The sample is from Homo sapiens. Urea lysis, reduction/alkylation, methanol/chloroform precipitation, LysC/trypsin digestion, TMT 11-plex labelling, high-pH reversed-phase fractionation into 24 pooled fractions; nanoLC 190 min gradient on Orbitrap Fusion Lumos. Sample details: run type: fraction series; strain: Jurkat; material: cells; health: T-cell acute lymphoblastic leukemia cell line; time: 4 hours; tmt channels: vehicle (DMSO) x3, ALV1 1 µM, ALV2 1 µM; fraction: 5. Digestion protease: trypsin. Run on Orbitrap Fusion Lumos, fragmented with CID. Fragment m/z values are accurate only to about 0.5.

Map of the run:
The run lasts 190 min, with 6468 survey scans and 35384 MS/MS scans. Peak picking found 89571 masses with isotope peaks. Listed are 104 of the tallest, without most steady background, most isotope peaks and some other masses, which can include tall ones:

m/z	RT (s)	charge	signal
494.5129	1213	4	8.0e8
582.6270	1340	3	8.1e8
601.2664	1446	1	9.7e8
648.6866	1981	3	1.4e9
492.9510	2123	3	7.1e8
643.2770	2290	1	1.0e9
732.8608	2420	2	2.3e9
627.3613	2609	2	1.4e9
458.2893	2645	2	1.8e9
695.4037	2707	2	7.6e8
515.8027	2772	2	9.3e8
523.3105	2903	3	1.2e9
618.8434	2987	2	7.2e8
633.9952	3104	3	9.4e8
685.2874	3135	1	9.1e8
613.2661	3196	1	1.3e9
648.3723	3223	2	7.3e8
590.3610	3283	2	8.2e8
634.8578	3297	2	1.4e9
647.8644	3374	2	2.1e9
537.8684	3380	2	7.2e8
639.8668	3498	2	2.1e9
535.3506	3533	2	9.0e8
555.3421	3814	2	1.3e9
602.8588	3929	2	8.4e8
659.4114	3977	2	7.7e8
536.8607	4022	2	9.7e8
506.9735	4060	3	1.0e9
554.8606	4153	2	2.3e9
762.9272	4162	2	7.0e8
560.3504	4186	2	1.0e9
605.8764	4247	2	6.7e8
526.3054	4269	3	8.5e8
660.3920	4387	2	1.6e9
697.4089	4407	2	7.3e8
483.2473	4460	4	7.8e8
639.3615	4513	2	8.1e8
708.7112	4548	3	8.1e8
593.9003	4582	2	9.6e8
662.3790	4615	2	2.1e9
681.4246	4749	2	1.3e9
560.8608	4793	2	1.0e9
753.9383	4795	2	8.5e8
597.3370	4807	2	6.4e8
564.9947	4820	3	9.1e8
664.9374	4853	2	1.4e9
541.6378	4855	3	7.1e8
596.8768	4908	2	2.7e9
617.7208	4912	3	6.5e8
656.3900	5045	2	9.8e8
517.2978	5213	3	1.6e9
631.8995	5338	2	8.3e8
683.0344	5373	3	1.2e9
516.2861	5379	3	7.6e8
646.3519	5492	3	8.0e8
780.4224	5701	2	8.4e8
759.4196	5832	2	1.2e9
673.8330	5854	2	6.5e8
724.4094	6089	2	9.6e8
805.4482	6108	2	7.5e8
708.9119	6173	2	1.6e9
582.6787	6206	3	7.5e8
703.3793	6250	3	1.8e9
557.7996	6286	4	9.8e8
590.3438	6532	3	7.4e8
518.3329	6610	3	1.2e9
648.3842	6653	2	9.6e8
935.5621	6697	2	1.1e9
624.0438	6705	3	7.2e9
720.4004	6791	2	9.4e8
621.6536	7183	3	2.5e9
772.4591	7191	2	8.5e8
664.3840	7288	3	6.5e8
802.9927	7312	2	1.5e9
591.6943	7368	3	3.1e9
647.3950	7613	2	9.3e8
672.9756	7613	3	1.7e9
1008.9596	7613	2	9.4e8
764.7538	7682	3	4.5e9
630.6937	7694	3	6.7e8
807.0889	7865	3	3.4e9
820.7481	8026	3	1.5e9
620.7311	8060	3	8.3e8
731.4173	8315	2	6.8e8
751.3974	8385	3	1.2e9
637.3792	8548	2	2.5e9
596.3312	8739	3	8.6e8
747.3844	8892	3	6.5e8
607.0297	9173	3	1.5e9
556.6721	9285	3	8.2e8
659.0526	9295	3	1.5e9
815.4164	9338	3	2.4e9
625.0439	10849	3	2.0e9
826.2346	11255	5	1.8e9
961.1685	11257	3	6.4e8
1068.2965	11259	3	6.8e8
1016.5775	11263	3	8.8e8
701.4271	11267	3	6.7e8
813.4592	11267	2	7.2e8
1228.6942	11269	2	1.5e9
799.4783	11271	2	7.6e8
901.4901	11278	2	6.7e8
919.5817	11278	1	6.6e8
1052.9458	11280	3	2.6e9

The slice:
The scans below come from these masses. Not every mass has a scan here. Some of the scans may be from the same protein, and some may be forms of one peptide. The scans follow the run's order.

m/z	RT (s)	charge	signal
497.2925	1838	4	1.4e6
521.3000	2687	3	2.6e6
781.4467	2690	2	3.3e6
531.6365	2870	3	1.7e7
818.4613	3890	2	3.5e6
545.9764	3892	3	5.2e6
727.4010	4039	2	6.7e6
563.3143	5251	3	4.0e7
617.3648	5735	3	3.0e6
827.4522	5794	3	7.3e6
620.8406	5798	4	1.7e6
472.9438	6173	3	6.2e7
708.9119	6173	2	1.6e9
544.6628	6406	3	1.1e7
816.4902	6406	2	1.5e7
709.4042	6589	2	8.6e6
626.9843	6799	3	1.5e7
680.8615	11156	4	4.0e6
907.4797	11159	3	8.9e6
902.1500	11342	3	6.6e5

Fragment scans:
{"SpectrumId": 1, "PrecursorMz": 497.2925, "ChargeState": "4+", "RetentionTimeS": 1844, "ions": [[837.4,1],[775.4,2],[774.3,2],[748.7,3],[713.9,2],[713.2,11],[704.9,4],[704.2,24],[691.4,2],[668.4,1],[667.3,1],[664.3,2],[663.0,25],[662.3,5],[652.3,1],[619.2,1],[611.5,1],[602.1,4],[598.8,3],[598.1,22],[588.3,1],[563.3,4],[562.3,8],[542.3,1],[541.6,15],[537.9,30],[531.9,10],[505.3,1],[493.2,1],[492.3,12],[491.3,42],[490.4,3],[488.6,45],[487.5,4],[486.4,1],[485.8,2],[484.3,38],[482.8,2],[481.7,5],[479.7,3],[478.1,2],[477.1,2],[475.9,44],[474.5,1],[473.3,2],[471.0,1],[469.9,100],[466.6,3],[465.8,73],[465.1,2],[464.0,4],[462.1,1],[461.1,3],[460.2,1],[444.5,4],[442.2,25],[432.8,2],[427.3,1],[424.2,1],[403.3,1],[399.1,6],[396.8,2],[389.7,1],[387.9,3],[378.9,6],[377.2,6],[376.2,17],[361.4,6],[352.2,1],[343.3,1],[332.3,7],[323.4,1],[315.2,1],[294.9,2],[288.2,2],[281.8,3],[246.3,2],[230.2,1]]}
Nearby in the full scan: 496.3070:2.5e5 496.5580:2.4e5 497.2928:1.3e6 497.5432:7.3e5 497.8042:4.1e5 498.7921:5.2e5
Candidate: (tmt)-HK(tmt)EEVLETADK(tmt)
P(correct): 98%
Protein: Centrosomal protein of 135 kDa (CEP135, Q66GS9)
Fragment ions:
y1: 376.2
y2: 491.3
y3: 562.3
b5++: 541.6
b6++: 598.1
b7+++: 442.2
b8++: 713.2
b8+++: 475.9
b10+++: 537.9
y2-H2O: 473.3
b8-H2O++ or b8-NH3++: 704.2
y2 M+1: 492.3

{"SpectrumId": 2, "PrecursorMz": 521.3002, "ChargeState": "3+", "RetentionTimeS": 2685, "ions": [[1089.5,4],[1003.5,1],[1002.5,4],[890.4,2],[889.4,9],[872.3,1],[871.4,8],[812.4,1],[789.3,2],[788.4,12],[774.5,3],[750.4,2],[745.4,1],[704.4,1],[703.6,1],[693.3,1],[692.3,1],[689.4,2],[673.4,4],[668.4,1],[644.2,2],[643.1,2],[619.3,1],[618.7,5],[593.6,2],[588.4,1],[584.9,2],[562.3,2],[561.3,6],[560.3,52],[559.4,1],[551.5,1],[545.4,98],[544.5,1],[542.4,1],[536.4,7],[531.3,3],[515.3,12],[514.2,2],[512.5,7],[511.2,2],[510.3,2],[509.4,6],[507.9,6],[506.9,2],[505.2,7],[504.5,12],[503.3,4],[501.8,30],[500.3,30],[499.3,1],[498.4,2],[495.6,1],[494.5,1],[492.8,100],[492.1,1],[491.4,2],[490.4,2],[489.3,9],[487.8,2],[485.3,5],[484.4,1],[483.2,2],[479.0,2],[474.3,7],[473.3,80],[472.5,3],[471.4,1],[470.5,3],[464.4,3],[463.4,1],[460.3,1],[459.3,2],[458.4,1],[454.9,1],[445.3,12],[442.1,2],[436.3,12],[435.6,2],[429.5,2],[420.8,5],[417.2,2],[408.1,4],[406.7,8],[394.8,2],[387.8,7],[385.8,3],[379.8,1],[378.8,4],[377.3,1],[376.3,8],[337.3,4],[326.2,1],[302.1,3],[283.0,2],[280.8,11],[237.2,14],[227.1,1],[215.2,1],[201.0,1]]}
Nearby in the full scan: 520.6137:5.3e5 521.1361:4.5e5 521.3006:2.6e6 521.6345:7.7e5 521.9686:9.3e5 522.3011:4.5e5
Candidate: (tmt)-ENDTVTISPK(tmt)
P(correct): 99%
Protein: Transcription factor 20 (TCF20, Q9UGU0)
Fragment ions:
y1: 376.3
y2: 473.3
y3: 560.3
y3++: 280.8
y4: 673.4
y4++: 337.3
y5: 774.5
y5++: 387.8
y7++: 487.8
b4: 689.4
b5: 788.4
b5++: 394.8
b6: 889.4
b7: 1002.5
b7++: 501.8
b5-H2O++: 385.8
b6-H2O: 871.4
b6-H2O++: 436.3
b7-H2O++: 492.8
y2++ or b2++: 237.2
a2 or b6++: 445.3
y8++ or b8++: 545.4
p-H2O+++: 515.3
y1 M+1: 377.3
y2 M+1: 474.3
y3 M+1: 561.3
b5 M+1: 789.3
b6-H2O M+1: 872.3
b6 M+1: 890.4
b7 M+1: 1003.5

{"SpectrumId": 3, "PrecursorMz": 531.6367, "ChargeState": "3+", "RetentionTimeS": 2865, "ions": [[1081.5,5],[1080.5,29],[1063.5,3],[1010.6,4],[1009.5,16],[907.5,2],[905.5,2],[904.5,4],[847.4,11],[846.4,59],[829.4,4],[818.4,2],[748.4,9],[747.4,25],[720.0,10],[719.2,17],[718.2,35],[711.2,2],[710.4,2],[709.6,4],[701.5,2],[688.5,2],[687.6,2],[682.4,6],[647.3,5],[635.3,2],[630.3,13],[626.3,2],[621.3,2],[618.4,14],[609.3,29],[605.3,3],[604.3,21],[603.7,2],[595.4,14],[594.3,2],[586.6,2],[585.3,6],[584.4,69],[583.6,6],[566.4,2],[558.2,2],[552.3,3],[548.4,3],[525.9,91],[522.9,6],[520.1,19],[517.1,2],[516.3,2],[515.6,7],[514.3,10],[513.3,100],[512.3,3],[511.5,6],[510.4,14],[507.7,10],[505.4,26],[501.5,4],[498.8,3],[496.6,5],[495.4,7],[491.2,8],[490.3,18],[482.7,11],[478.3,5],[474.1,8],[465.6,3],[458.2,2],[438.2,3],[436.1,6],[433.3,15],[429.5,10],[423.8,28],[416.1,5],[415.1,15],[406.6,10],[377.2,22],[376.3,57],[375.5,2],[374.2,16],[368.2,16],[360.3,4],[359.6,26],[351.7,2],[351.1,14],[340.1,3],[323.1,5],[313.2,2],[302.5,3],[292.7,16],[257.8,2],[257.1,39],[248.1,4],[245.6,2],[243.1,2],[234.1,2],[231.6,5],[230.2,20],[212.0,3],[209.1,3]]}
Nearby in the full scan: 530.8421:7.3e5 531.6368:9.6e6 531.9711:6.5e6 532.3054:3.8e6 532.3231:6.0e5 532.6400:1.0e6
Candidate: (tmt)-FLNNQYAHK(tmt)
P(correct): 99%
Protein: Centrosomal protein of 135 kDa (CEP135, Q66GS9)
Fragment ions:
y1: 376.3
y2: 513.3
y2++: 257.1
y3: 584.4
y4: 747.4
y4++: 374.2
y5++: 438.2
y7++: 552.3
b2: 490.3
b3: 604.3
b4++: 359.6
b5: 846.4
b5++: 423.8
b6: 1009.5
b6++: 505.4
b7: 1080.5
y3-H2O: 566.4
b5-NH3: 829.4
y3++ or y5+++: 292.7
b8++ or y8++: 609.3
p-H2O+++: 525.9
y2 M+1: 514.3
y3 M+1: 585.3
b3 M+1: 605.3
y4 M+1: 748.4
b5 M+1: 847.4
b6 M+1: 1010.6
b7 M+1: 1081.5

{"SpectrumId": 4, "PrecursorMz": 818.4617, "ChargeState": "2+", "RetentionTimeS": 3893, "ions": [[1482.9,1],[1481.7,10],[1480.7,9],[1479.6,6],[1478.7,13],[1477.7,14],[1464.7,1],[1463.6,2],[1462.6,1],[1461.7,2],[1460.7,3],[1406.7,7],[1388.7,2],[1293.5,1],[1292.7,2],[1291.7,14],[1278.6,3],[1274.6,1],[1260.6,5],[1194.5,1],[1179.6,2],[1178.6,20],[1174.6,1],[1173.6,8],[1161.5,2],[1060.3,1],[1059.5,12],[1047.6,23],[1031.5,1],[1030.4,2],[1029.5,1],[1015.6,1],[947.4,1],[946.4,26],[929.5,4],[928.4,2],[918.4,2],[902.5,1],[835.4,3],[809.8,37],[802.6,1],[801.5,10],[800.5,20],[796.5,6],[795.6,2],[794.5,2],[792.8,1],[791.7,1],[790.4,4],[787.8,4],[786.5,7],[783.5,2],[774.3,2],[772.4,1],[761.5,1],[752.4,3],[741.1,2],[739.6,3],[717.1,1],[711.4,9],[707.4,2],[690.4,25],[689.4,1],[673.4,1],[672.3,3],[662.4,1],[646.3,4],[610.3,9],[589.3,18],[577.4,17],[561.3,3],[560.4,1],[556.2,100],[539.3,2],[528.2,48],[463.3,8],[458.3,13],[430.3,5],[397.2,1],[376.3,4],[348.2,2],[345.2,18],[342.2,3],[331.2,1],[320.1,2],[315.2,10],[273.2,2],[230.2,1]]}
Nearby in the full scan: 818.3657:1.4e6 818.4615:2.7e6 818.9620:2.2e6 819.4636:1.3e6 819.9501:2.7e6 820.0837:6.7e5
Candidate: (tmt)-DIMTQQLNSK(tmt)
P(correct): 99%
Protein: Centrosomal protein of 135 kDa (CEP135, Q66GS9)
Fragment ions:
y1: 376.3
y2: 463.3
y3: 577.4
y7: 1047.6
y8: 1178.6
y9: 1291.7
y9++: 646.3
b1: 345.2
b2: 458.3
b3: 589.3
b7: 1059.5
b8: 1173.6
b9: 1260.6
b4-H2O: 672.3
a2: 430.3
a3: 561.3
a5: 790.4
y4 or b4: 690.4
b6 or y6: 946.4
p-H2O++: 809.8
b7 M+1: 1060.3
b8 M+1: 1174.6
y8 M+1: 1179.6
y9 M+1: 1292.7

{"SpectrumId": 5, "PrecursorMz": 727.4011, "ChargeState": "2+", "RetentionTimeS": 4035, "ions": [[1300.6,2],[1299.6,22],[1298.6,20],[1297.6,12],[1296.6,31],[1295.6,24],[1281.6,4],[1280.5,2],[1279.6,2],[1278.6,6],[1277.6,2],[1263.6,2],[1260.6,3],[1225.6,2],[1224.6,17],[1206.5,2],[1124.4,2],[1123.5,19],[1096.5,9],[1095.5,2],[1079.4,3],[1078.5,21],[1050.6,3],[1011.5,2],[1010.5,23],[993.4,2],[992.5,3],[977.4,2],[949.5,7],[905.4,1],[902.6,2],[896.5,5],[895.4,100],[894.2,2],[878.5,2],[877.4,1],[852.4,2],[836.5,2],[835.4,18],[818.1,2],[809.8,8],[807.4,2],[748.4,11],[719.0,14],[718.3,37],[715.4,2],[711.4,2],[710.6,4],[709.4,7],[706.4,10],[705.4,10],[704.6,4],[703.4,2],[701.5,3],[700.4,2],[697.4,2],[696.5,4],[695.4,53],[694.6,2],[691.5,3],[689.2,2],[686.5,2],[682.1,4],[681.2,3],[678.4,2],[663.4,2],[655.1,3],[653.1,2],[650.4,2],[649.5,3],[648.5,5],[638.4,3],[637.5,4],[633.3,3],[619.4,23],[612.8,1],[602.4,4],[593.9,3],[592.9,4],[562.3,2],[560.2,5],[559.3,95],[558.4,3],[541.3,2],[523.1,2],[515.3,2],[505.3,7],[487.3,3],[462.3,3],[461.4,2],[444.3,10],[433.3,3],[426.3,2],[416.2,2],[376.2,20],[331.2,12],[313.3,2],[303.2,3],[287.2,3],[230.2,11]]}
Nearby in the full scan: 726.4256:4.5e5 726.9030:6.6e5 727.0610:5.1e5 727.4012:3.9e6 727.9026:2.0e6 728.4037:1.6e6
Candidate: (tmt)-TLDFENEK(tmt)
P(correct): 99%
Protein: Centrosomal protein of 55 kDa (CEP55, Q53EZ4)
Fragment ions:
y1: 376.2
y2: 505.3
y3: 619.4
y4: 748.4
y5: 895.4
y6: 1010.5
y7: 1123.5
y7++: 562.3
b1: 331.2
b2: 444.3
b3: 559.3
b5: 835.4
b6: 949.5
b7: 1078.5
y2-H2O: 487.3
y3-NH3: 602.4
y5-NH3: 878.5
y6-H2O: 992.5
b2-H2O: 426.3
a1: 303.2
a5: 807.4
a7: 1050.6
p-H2O++: 718.3
b3 M+1: 560.2
b5 M+1: 836.5
y5 M+1: 896.5
y6 M+1: 1011.5
b7 M+1: 1079.4
y7 M+1: 1124.4

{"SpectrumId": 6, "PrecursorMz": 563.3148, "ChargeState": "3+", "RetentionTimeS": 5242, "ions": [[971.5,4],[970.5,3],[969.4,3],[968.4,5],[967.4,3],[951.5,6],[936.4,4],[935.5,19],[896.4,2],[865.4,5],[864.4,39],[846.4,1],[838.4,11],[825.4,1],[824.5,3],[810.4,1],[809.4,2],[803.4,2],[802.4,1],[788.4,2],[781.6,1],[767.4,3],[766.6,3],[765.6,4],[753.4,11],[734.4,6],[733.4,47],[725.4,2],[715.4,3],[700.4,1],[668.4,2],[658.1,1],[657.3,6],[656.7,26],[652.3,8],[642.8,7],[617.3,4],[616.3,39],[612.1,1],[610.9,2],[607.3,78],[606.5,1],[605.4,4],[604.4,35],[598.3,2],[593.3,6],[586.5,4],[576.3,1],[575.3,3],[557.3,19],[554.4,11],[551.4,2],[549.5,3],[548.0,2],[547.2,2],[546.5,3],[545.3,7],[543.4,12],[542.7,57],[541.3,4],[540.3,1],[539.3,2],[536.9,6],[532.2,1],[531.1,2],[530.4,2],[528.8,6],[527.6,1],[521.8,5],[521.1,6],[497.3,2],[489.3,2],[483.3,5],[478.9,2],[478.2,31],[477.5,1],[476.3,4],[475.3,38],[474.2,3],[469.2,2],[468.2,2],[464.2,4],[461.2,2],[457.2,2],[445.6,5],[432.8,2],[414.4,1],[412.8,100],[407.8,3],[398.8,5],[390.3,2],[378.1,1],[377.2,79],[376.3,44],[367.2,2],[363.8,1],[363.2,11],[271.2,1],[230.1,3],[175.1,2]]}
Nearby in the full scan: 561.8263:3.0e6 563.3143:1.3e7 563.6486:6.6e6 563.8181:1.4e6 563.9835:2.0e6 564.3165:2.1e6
Candidate: (tmt)-ALMAHAMEEVK(tmt)
P(correct): 99%
Protein: KH domain-containing, RNA-binding, signal transduction-associated protein 1 (KHDRBS1, Q07666)
Fragment ions:
y1: 376.3
y2: 475.3
y3: 604.4
y4: 733.4
y5: 864.4
y5++: 432.8
y6: 935.5
y7++: 536.9
b3: 545.3
b4: 616.3
b5: 753.4
b5++: 377.2
b6: 824.5
b6++: 412.8
b7++: 478.2
b8++: 542.7
b9++: 607.3
b10++: 656.7
y4-H2O: 715.4
p-H2O+++: 557.3
y2 M+1: 476.3
b3 M+1: 546.5
y3 M+1: 605.4
b4 M+1: 617.3
y4 M+1: 734.4
b6 M+1: 825.4
y5 M+1: 865.4
y6 M+1: 936.4

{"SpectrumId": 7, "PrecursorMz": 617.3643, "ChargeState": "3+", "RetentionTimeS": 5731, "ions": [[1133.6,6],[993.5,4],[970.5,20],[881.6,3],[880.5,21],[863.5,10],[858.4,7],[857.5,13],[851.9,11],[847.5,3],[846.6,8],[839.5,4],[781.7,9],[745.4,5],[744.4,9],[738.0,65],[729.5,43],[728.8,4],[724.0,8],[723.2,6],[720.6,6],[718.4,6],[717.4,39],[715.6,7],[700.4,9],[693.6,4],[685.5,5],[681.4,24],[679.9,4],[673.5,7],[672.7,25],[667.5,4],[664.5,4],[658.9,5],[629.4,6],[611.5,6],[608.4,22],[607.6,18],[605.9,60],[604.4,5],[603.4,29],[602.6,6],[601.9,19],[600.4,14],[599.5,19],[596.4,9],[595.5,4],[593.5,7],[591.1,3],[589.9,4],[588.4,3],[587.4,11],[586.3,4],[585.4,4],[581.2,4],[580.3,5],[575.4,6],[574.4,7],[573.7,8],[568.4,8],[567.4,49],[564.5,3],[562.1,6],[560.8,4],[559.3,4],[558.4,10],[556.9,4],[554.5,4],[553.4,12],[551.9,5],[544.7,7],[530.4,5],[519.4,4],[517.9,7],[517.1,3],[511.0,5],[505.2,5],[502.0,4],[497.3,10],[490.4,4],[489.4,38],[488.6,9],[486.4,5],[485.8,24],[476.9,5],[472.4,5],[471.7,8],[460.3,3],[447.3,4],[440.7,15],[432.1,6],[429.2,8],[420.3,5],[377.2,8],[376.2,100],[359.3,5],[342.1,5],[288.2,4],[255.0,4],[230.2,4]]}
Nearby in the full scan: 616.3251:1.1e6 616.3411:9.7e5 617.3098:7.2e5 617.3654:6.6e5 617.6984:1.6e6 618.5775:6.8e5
Candidate: GDK(tmt)VDILYNNIK(tmt)
P(correct): 99%
Protein: FACT complex subunit SPT16 (SUPT16H, Q9Y5B9)
Fragment ions:
y1: 376.2
y2: 489.4
y3: 603.4
y4: 717.4
y5: 880.5
y5++: 440.7
y6: 993.5
y6++: 497.3
b3: 530.4
b4: 629.4
b5: 744.4
b6: 857.5
b6++: 429.2
b7: 970.5
b7++: 485.8
b8: 1133.6
b8++: 567.4
b10++: 681.4
b11++: 738.0
y3-H2O: 585.4
y3-NH3: 586.3
y4-NH3: 700.4
y5-NH3: 863.5
b8-H2O++: 558.4
y1 M+1: 377.2
y2 M+1: 490.4
y3 M+1: 604.4
y4 M+1: 718.4
b5 M+1: 745.4
b6 M+1: 858.4
y5 M+1: 881.6

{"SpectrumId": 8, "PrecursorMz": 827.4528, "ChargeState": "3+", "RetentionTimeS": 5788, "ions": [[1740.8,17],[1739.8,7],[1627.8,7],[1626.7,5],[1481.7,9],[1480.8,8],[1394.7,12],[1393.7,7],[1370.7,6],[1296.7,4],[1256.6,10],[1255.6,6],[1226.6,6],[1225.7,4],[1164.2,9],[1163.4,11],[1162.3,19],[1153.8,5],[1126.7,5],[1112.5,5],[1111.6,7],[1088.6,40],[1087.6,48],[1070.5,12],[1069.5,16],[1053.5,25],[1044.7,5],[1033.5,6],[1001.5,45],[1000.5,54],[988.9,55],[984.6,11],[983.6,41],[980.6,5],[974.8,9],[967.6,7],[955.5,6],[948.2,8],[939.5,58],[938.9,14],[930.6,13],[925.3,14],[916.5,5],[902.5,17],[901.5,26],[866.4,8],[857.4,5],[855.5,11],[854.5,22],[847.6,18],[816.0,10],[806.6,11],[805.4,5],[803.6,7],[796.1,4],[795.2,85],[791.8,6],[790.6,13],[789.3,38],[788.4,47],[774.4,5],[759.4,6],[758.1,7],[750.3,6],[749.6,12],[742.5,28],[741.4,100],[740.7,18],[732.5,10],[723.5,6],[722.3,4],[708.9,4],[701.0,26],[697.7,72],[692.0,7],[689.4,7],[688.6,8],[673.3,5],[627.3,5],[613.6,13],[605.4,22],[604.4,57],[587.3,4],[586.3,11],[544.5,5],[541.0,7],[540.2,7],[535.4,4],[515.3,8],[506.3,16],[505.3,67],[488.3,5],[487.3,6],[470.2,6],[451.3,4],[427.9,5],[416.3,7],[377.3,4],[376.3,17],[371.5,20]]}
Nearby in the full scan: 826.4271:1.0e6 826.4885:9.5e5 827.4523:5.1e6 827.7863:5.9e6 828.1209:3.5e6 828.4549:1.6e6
Candidate: (tmt)-GEVASDLVSPANQELHVEK(tmt)
P(correct): 99%
Protein: Transcription factor 20 (TCF20, Q9UGU0)
Fragment ions:
y1: 376.3
y2: 505.3
y3: 604.4
y4: 741.4
y4++: 371.5
y5: 854.5
y5++: 427.9
y6: 983.6
y7: 1111.6
y8: 1225.7
y8++: 613.6
y9: 1296.7
y10: 1393.7
y10++: 697.7
y11: 1480.8
y12++: 790.6
y15++: 948.2
b2: 416.3
b3: 515.3
b4: 586.3
b5: 673.3
b6: 788.4
b7: 901.5
b8: 1000.5
b9: 1087.6
b9++: 544.5
b11: 1255.6
b13++: 749.6
b14: 1626.7
b15: 1739.8
b16++: 938.9
b17++: 988.9
b18++: 1053.5
y4-H2O: 723.5
b9-H2O: 1069.5
b9-H2O++: 535.4
y11++ or b13-H2O++: 740.7
y1 M+1: 377.3
y2 M+1: 506.3
b4 M+1: 587.3
y3 M+1: 605.4
y4 M+1: 742.5
y5 M+1: 855.5
b7 M+1: 902.5
y6 M+1: 984.6
b9-H2O M+1: 1070.5
b9 M+1: 1088.6
y7 M+1: 1112.5
y11 M+1: 1481.7

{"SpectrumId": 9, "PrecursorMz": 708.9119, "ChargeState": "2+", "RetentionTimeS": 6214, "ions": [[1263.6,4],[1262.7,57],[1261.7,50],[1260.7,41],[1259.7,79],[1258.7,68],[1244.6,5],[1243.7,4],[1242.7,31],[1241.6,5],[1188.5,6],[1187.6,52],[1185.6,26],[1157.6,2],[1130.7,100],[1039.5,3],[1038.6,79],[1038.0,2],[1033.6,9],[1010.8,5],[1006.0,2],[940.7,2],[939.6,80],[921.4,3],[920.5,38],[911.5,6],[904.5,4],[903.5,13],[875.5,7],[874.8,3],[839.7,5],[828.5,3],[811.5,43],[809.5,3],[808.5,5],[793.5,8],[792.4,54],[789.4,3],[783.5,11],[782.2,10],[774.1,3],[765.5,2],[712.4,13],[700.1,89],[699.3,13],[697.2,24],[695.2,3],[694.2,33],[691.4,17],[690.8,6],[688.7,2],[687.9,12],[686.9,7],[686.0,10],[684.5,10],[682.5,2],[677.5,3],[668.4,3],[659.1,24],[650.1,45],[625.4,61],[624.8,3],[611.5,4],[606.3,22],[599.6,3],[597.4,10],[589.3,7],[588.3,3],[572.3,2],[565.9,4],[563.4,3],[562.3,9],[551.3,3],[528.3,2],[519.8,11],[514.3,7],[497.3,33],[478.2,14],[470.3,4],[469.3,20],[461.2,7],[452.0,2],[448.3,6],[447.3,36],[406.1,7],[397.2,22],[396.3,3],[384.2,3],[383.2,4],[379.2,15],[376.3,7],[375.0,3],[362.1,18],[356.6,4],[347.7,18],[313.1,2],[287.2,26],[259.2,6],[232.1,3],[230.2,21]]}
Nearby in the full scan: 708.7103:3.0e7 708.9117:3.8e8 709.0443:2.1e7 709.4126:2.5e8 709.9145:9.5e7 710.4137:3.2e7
Candidate: (tmt)-GPLQSVQVFGR
P(correct): 99%
Protein: Small ribosomal subunit protein uS9 (RPS16, P62249)
Fragment ions:
y2: 232.1
y3: 379.2
y4: 478.2
y5: 606.3
y7: 792.4
y7++: 397.2
y8: 920.5
y9: 1033.6
y10: 1130.7
y10++: 565.9
b1: 287.2
b3: 497.3
b4: 625.4
b5: 712.4
b6: 811.5
b7: 939.6
b8: 1038.6
b9: 1185.6
b10: 1242.7
y3-NH3: 362.1
y5-H2O: 588.3
y5-NH3: 589.3
y8-NH3: 903.5
a1: 259.2
a3: 469.3
a4: 597.4
a6: 783.5
a7: 911.5
p-H2O++: 700.1
y8-NH3 M+1: 904.5
y8 M+1: 921.4
b7 M+1: 940.7
b8 M+1: 1039.5
b10 M+1: 1243.7

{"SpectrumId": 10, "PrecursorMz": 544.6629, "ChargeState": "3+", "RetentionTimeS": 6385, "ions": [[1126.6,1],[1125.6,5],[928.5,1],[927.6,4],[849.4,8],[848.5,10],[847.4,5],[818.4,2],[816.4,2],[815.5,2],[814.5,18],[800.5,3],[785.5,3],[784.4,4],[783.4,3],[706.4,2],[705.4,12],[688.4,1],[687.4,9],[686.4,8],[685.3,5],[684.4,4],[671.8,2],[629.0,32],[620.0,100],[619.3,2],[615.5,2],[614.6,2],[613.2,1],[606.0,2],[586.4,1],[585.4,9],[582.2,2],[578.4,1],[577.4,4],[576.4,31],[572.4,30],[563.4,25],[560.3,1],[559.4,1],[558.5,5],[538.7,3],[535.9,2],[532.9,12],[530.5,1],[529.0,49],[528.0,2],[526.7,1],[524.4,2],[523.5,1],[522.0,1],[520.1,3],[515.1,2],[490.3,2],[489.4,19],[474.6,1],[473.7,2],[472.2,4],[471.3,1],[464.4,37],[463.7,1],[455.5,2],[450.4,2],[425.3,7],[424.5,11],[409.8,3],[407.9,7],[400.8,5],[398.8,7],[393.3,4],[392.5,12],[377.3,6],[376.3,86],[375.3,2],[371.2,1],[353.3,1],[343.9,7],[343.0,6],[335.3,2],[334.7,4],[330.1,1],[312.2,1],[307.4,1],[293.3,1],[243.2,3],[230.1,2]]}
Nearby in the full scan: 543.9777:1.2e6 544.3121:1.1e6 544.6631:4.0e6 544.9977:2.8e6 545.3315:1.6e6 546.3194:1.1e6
Candidate: (tmt)-NQITQLESLK(tmt)
P(correct): 99%
Protein: Centrosomal protein of 55 kDa (CEP55, Q53EZ4)
Fragment ions:
y1: 376.3
y2: 489.4
y3: 576.4
y4: 705.4
y5: 818.4
y5++: 409.8
b2: 472.2
b3: 585.4
b4: 686.4
b5: 814.5
b5++: 407.9
b6: 927.6
b6++: 464.4
b7++: 529.0
b8++: 572.4
b9++: 629.0
y3-H2O: 558.5
y4-H2O: 687.4
y5-H2O: 800.5
b5-H2O++: 398.8
b8-H2O: 1125.6
b8-H2O++: 563.4
b9-H2O++: 620.0
y1 M+1: 377.3
y2 M+1: 490.3
y3-H2O M+1: 559.4
y3 M+1: 577.4
b3 M+1: 586.4
y4-H2O M+1: 688.4
y4 M+1: 706.4
b5 M+1: 815.5
b6 M+1: 928.5

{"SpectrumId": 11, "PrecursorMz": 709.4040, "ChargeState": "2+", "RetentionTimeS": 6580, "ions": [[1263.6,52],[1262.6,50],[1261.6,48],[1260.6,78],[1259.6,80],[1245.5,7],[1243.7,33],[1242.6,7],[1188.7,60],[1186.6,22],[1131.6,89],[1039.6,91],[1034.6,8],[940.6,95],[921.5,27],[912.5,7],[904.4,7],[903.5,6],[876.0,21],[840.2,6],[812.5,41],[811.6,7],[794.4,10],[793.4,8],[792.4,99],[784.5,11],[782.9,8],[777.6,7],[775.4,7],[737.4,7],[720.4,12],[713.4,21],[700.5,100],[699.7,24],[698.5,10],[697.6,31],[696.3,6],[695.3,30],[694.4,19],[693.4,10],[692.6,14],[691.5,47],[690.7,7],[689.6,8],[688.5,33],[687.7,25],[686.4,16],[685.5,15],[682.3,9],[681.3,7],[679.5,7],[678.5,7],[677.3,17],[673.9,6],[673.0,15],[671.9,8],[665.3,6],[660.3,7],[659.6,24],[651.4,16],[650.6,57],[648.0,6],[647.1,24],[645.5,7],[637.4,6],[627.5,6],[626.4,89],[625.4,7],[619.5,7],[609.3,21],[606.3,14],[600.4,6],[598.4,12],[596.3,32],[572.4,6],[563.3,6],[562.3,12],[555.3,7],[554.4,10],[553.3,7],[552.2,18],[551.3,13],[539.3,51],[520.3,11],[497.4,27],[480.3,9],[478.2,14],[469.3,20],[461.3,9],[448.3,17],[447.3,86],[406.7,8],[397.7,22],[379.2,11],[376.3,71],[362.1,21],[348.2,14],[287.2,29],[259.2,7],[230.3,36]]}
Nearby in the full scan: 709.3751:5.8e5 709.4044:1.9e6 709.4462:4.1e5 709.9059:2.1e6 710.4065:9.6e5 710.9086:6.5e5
Relative to scan 9, this peptide measures about 0.98 Da heavier. Recurring here: that scan's b1, b3, y3, y4, y5 and y7.
Candidate: (tmt)-GPLQ(deam)SVQVFGR
P(correct): 99%
Protein: Small ribosomal subunit protein uS9 (RPS16, P62249)
Fragment ions:
y3: 379.2
y4: 478.2
y5: 606.3
y7: 792.4
y8: 921.5
y9: 1034.6
y10: 1131.6
b1: 287.2
b3: 497.4
b4: 626.4
b5: 713.4
b6: 812.5
b7: 940.6
b8: 1039.6
b9: 1186.6
b10: 1243.7
y3-NH3: 362.1
y7-NH3: 775.4
y8-H2O: 903.5
y8-NH3: 904.4
b4-NH3: 609.3
b5-H2O: 695.3
b6-H2O: 794.4
a1: 259.2
a3: 469.3
a4: 598.4
a7: 912.5
y8++ or y4-NH3: 461.3
p-H2O++: 700.5
b4 M+1: 627.5
y7 M+1: 793.4

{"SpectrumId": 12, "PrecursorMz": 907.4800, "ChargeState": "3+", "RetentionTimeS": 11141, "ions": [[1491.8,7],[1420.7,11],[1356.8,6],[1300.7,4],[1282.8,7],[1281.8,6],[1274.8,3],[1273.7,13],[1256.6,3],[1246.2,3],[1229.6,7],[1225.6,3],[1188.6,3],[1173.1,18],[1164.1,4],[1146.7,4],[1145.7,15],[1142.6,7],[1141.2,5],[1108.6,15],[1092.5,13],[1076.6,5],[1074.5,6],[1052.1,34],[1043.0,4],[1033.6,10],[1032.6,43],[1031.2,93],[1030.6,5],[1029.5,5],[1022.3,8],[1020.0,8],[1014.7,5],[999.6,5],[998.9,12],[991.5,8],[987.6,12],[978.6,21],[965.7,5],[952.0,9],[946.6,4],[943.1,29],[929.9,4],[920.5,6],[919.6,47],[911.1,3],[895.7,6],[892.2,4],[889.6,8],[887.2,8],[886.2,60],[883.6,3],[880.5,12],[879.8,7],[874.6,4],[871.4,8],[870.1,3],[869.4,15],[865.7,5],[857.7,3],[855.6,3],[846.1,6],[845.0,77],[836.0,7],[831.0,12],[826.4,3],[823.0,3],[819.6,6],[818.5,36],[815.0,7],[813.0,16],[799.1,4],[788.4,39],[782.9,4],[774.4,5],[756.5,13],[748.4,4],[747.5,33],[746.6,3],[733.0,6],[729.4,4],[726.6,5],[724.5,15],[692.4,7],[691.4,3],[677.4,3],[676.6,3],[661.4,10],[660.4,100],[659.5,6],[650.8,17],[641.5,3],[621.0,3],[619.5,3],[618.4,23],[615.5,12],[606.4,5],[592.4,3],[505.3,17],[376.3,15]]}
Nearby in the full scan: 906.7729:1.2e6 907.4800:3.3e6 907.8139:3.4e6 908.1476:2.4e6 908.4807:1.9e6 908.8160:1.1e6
Candidate: (tmt)-DSLDPSFTHAM(ox)QLLTAEIEK(tmt)
P(correct): 99%
Protein: KH domain-containing, RNA-binding, signal transduction-associated protein 1 (KHDRBS1, Q07666)
Fragment ions:
y1: 376.3
y2: 505.3
y3: 618.4
y4: 747.5
y5: 818.5
y6: 919.6
y7: 1032.6
y8: 1145.7
y9: 1273.7
y10: 1420.7
y11: 1491.8
y11++: 746.6
y12++: 815.0
y13++: 865.7
y16++: 1031.2
y19++: 1188.6
b4: 660.4
b7: 991.5
b8: 1092.5
b9: 1229.6
b9++: 615.5
b10: 1300.7
b10++: 650.8
b11++: 724.5
b12++: 788.4
b13++: 845.0
b15++: 952.0
b16++: 987.6
b17++: 1052.1
b18++: 1108.6
b19++: 1173.1
y16-H2O++: 1022.3
b15-H2O++: 943.1
b16-H2O++: 978.6
y3 M+1: 619.5
b4 M+1: 661.4
y4 M+1: 748.4
y5 M+1: 819.6
y6 M+1: 920.5
y7 M+1: 1033.6
y8 M+1: 1146.7
y9 M+1: 1274.8

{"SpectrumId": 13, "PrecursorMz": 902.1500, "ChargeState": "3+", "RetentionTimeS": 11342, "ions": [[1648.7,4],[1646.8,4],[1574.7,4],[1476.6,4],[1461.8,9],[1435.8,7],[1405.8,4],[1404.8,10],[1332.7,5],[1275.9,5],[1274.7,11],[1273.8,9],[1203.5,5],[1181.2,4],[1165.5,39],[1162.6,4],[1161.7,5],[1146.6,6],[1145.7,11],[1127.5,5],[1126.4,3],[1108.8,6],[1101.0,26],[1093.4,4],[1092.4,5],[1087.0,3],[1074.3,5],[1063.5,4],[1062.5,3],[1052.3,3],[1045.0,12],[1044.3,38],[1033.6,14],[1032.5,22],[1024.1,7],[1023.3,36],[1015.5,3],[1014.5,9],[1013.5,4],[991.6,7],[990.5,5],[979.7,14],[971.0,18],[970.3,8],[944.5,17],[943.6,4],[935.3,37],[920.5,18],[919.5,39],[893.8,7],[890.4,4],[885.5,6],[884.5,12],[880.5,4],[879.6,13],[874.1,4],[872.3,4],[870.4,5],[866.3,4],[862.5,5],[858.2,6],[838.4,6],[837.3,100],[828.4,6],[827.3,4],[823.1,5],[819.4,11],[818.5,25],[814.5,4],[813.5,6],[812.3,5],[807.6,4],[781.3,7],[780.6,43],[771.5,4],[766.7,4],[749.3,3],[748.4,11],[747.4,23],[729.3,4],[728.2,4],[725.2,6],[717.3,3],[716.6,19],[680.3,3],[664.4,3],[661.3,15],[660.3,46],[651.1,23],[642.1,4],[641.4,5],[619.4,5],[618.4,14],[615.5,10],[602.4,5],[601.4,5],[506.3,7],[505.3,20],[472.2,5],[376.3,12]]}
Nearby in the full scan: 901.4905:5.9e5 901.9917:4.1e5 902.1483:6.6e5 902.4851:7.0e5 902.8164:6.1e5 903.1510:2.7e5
Compared with scan 12, this peptide measures about 15.99 Da lighter. Recurring here: that scan's y2, y3, y4, y5, y6, y7, y8 and y9. Moved by the same mass, divided by the ion's charge: that scan's b11++ to 716.6, b12++ to 780.6, b13++ to 837.3, b16++ to 979.7, b17++ to 1044.3.
Candidate: (tmt)-DSLDPSFTHAMQLLTAEIEK(tmt)
P(correct): 99%
Protein: KH domain-containing, RNA-binding, signal transduction-associated protein 1 (KHDRBS1, Q07666)
Fragment ions:
y1: 376.3
y2: 505.3
y3: 618.4
y4: 747.4
y5: 818.5
y6: 919.5
y7: 1032.5
y8: 1145.7
y9: 1273.8
y10: 1404.8
y16++: 1023.3
b4: 660.3
b7: 991.6
b9++: 615.5
b10++: 651.1
b11++: 716.6
b12++: 780.6
b13++: 837.3
b16++: 979.7
b17++: 1044.3
b18++: 1101.0
b19++: 1165.5
b14-H2O++: 884.5
b15-H2O++ or b15-NH3++: 935.3
b16-NH3++ or b16-H2O++: 971.0
y2 M+1: 506.3
y3 M+1: 619.4
b4 M+1: 661.3
y4 M+1: 748.4
y5 M+1: 819.4
y6 M+1: 920.5
y7 M+1: 1033.6
y8 M+1: 1146.6
y10 M+1: 1405.8

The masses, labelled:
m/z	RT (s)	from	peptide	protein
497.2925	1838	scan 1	(tmt)-HK(tmt)EEVLETADK(tmt)	CEP135
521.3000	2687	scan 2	(tmt)-ENDTVTISPK(tmt)	TCF20
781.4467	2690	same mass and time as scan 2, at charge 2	(tmt)-ENDTVTISPK(tmt)	TCF20
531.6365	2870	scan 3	(tmt)-FLNNQYAHK(tmt)	CEP135
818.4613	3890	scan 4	(tmt)-DIMTQQLNSK(tmt)	CEP135
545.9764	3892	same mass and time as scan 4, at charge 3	(tmt)-DIMTQQLNSK(tmt)	CEP135
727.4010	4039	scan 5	(tmt)-TLDFENEK(tmt)	CEP55
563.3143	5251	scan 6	(tmt)-ALMAHAMEEVK(tmt)	KHDRBS1
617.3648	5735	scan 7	GDK(tmt)VDILYNNIK(tmt)	SUPT16H
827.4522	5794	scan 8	(tmt)-GEVASDLVSPANQELHVEK(tmt)	TCF20
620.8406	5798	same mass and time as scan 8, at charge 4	(tmt)-GEVASDLVSPANQELHVEK(tmt)	TCF20
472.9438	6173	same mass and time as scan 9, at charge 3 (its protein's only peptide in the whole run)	(tmt)-GPLQSVQVFGR	RPS16 (rests on one peptide)
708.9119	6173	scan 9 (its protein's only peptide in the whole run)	(tmt)-GPLQSVQVFGR	RPS16 (rests on one peptide)
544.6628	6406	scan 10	(tmt)-NQITQLESLK(tmt)	CEP55
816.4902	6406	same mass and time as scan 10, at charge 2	(tmt)-NQITQLESLK(tmt)	CEP55
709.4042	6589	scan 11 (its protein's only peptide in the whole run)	(tmt)-GPLQ(deam)SVQVFGR	RPS16 (rests on one peptide)
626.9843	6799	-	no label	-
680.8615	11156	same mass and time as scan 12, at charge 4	(tmt)-DSLDPSFTHAM(ox)QLLTAEIEK(tmt)	KHDRBS1
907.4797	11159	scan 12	(tmt)-DSLDPSFTHAM(ox)QLLTAEIEK(tmt)	KHDRBS1
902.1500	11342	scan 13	(tmt)-DSLDPSFTHAMQLLTAEIEK(tmt)	KHDRBS1

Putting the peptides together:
- Scans 1, 3 and 4: 3 peptides of Centrosomal protein of 135 kDa (CEP135, Q66GS9). These scans cover residues 119-127, 332-342 and 989-998 of its 1140 residues.
- Scans 2 and 8: 2 peptides of Transcription factor 20 (TCF20, Q9UGU0). These scans cover residues 1410-1428 and 1515-1524 of its 1960 residues.
- Scans 5 and 10: 2 peptides of Centrosomal protein of 55 kDa (CEP55, Q53EZ4). These scans cover residues 360-367 and 389-398 of its 464 residues.
- Scans 6, 12 and 13: 2 peptides of KH domain-containing, RNA-binding, signal transduction-associated protein 1 (KHDRBS1, Q07666). These scans cover residues 112-131 and 242-252 of its 443 residues.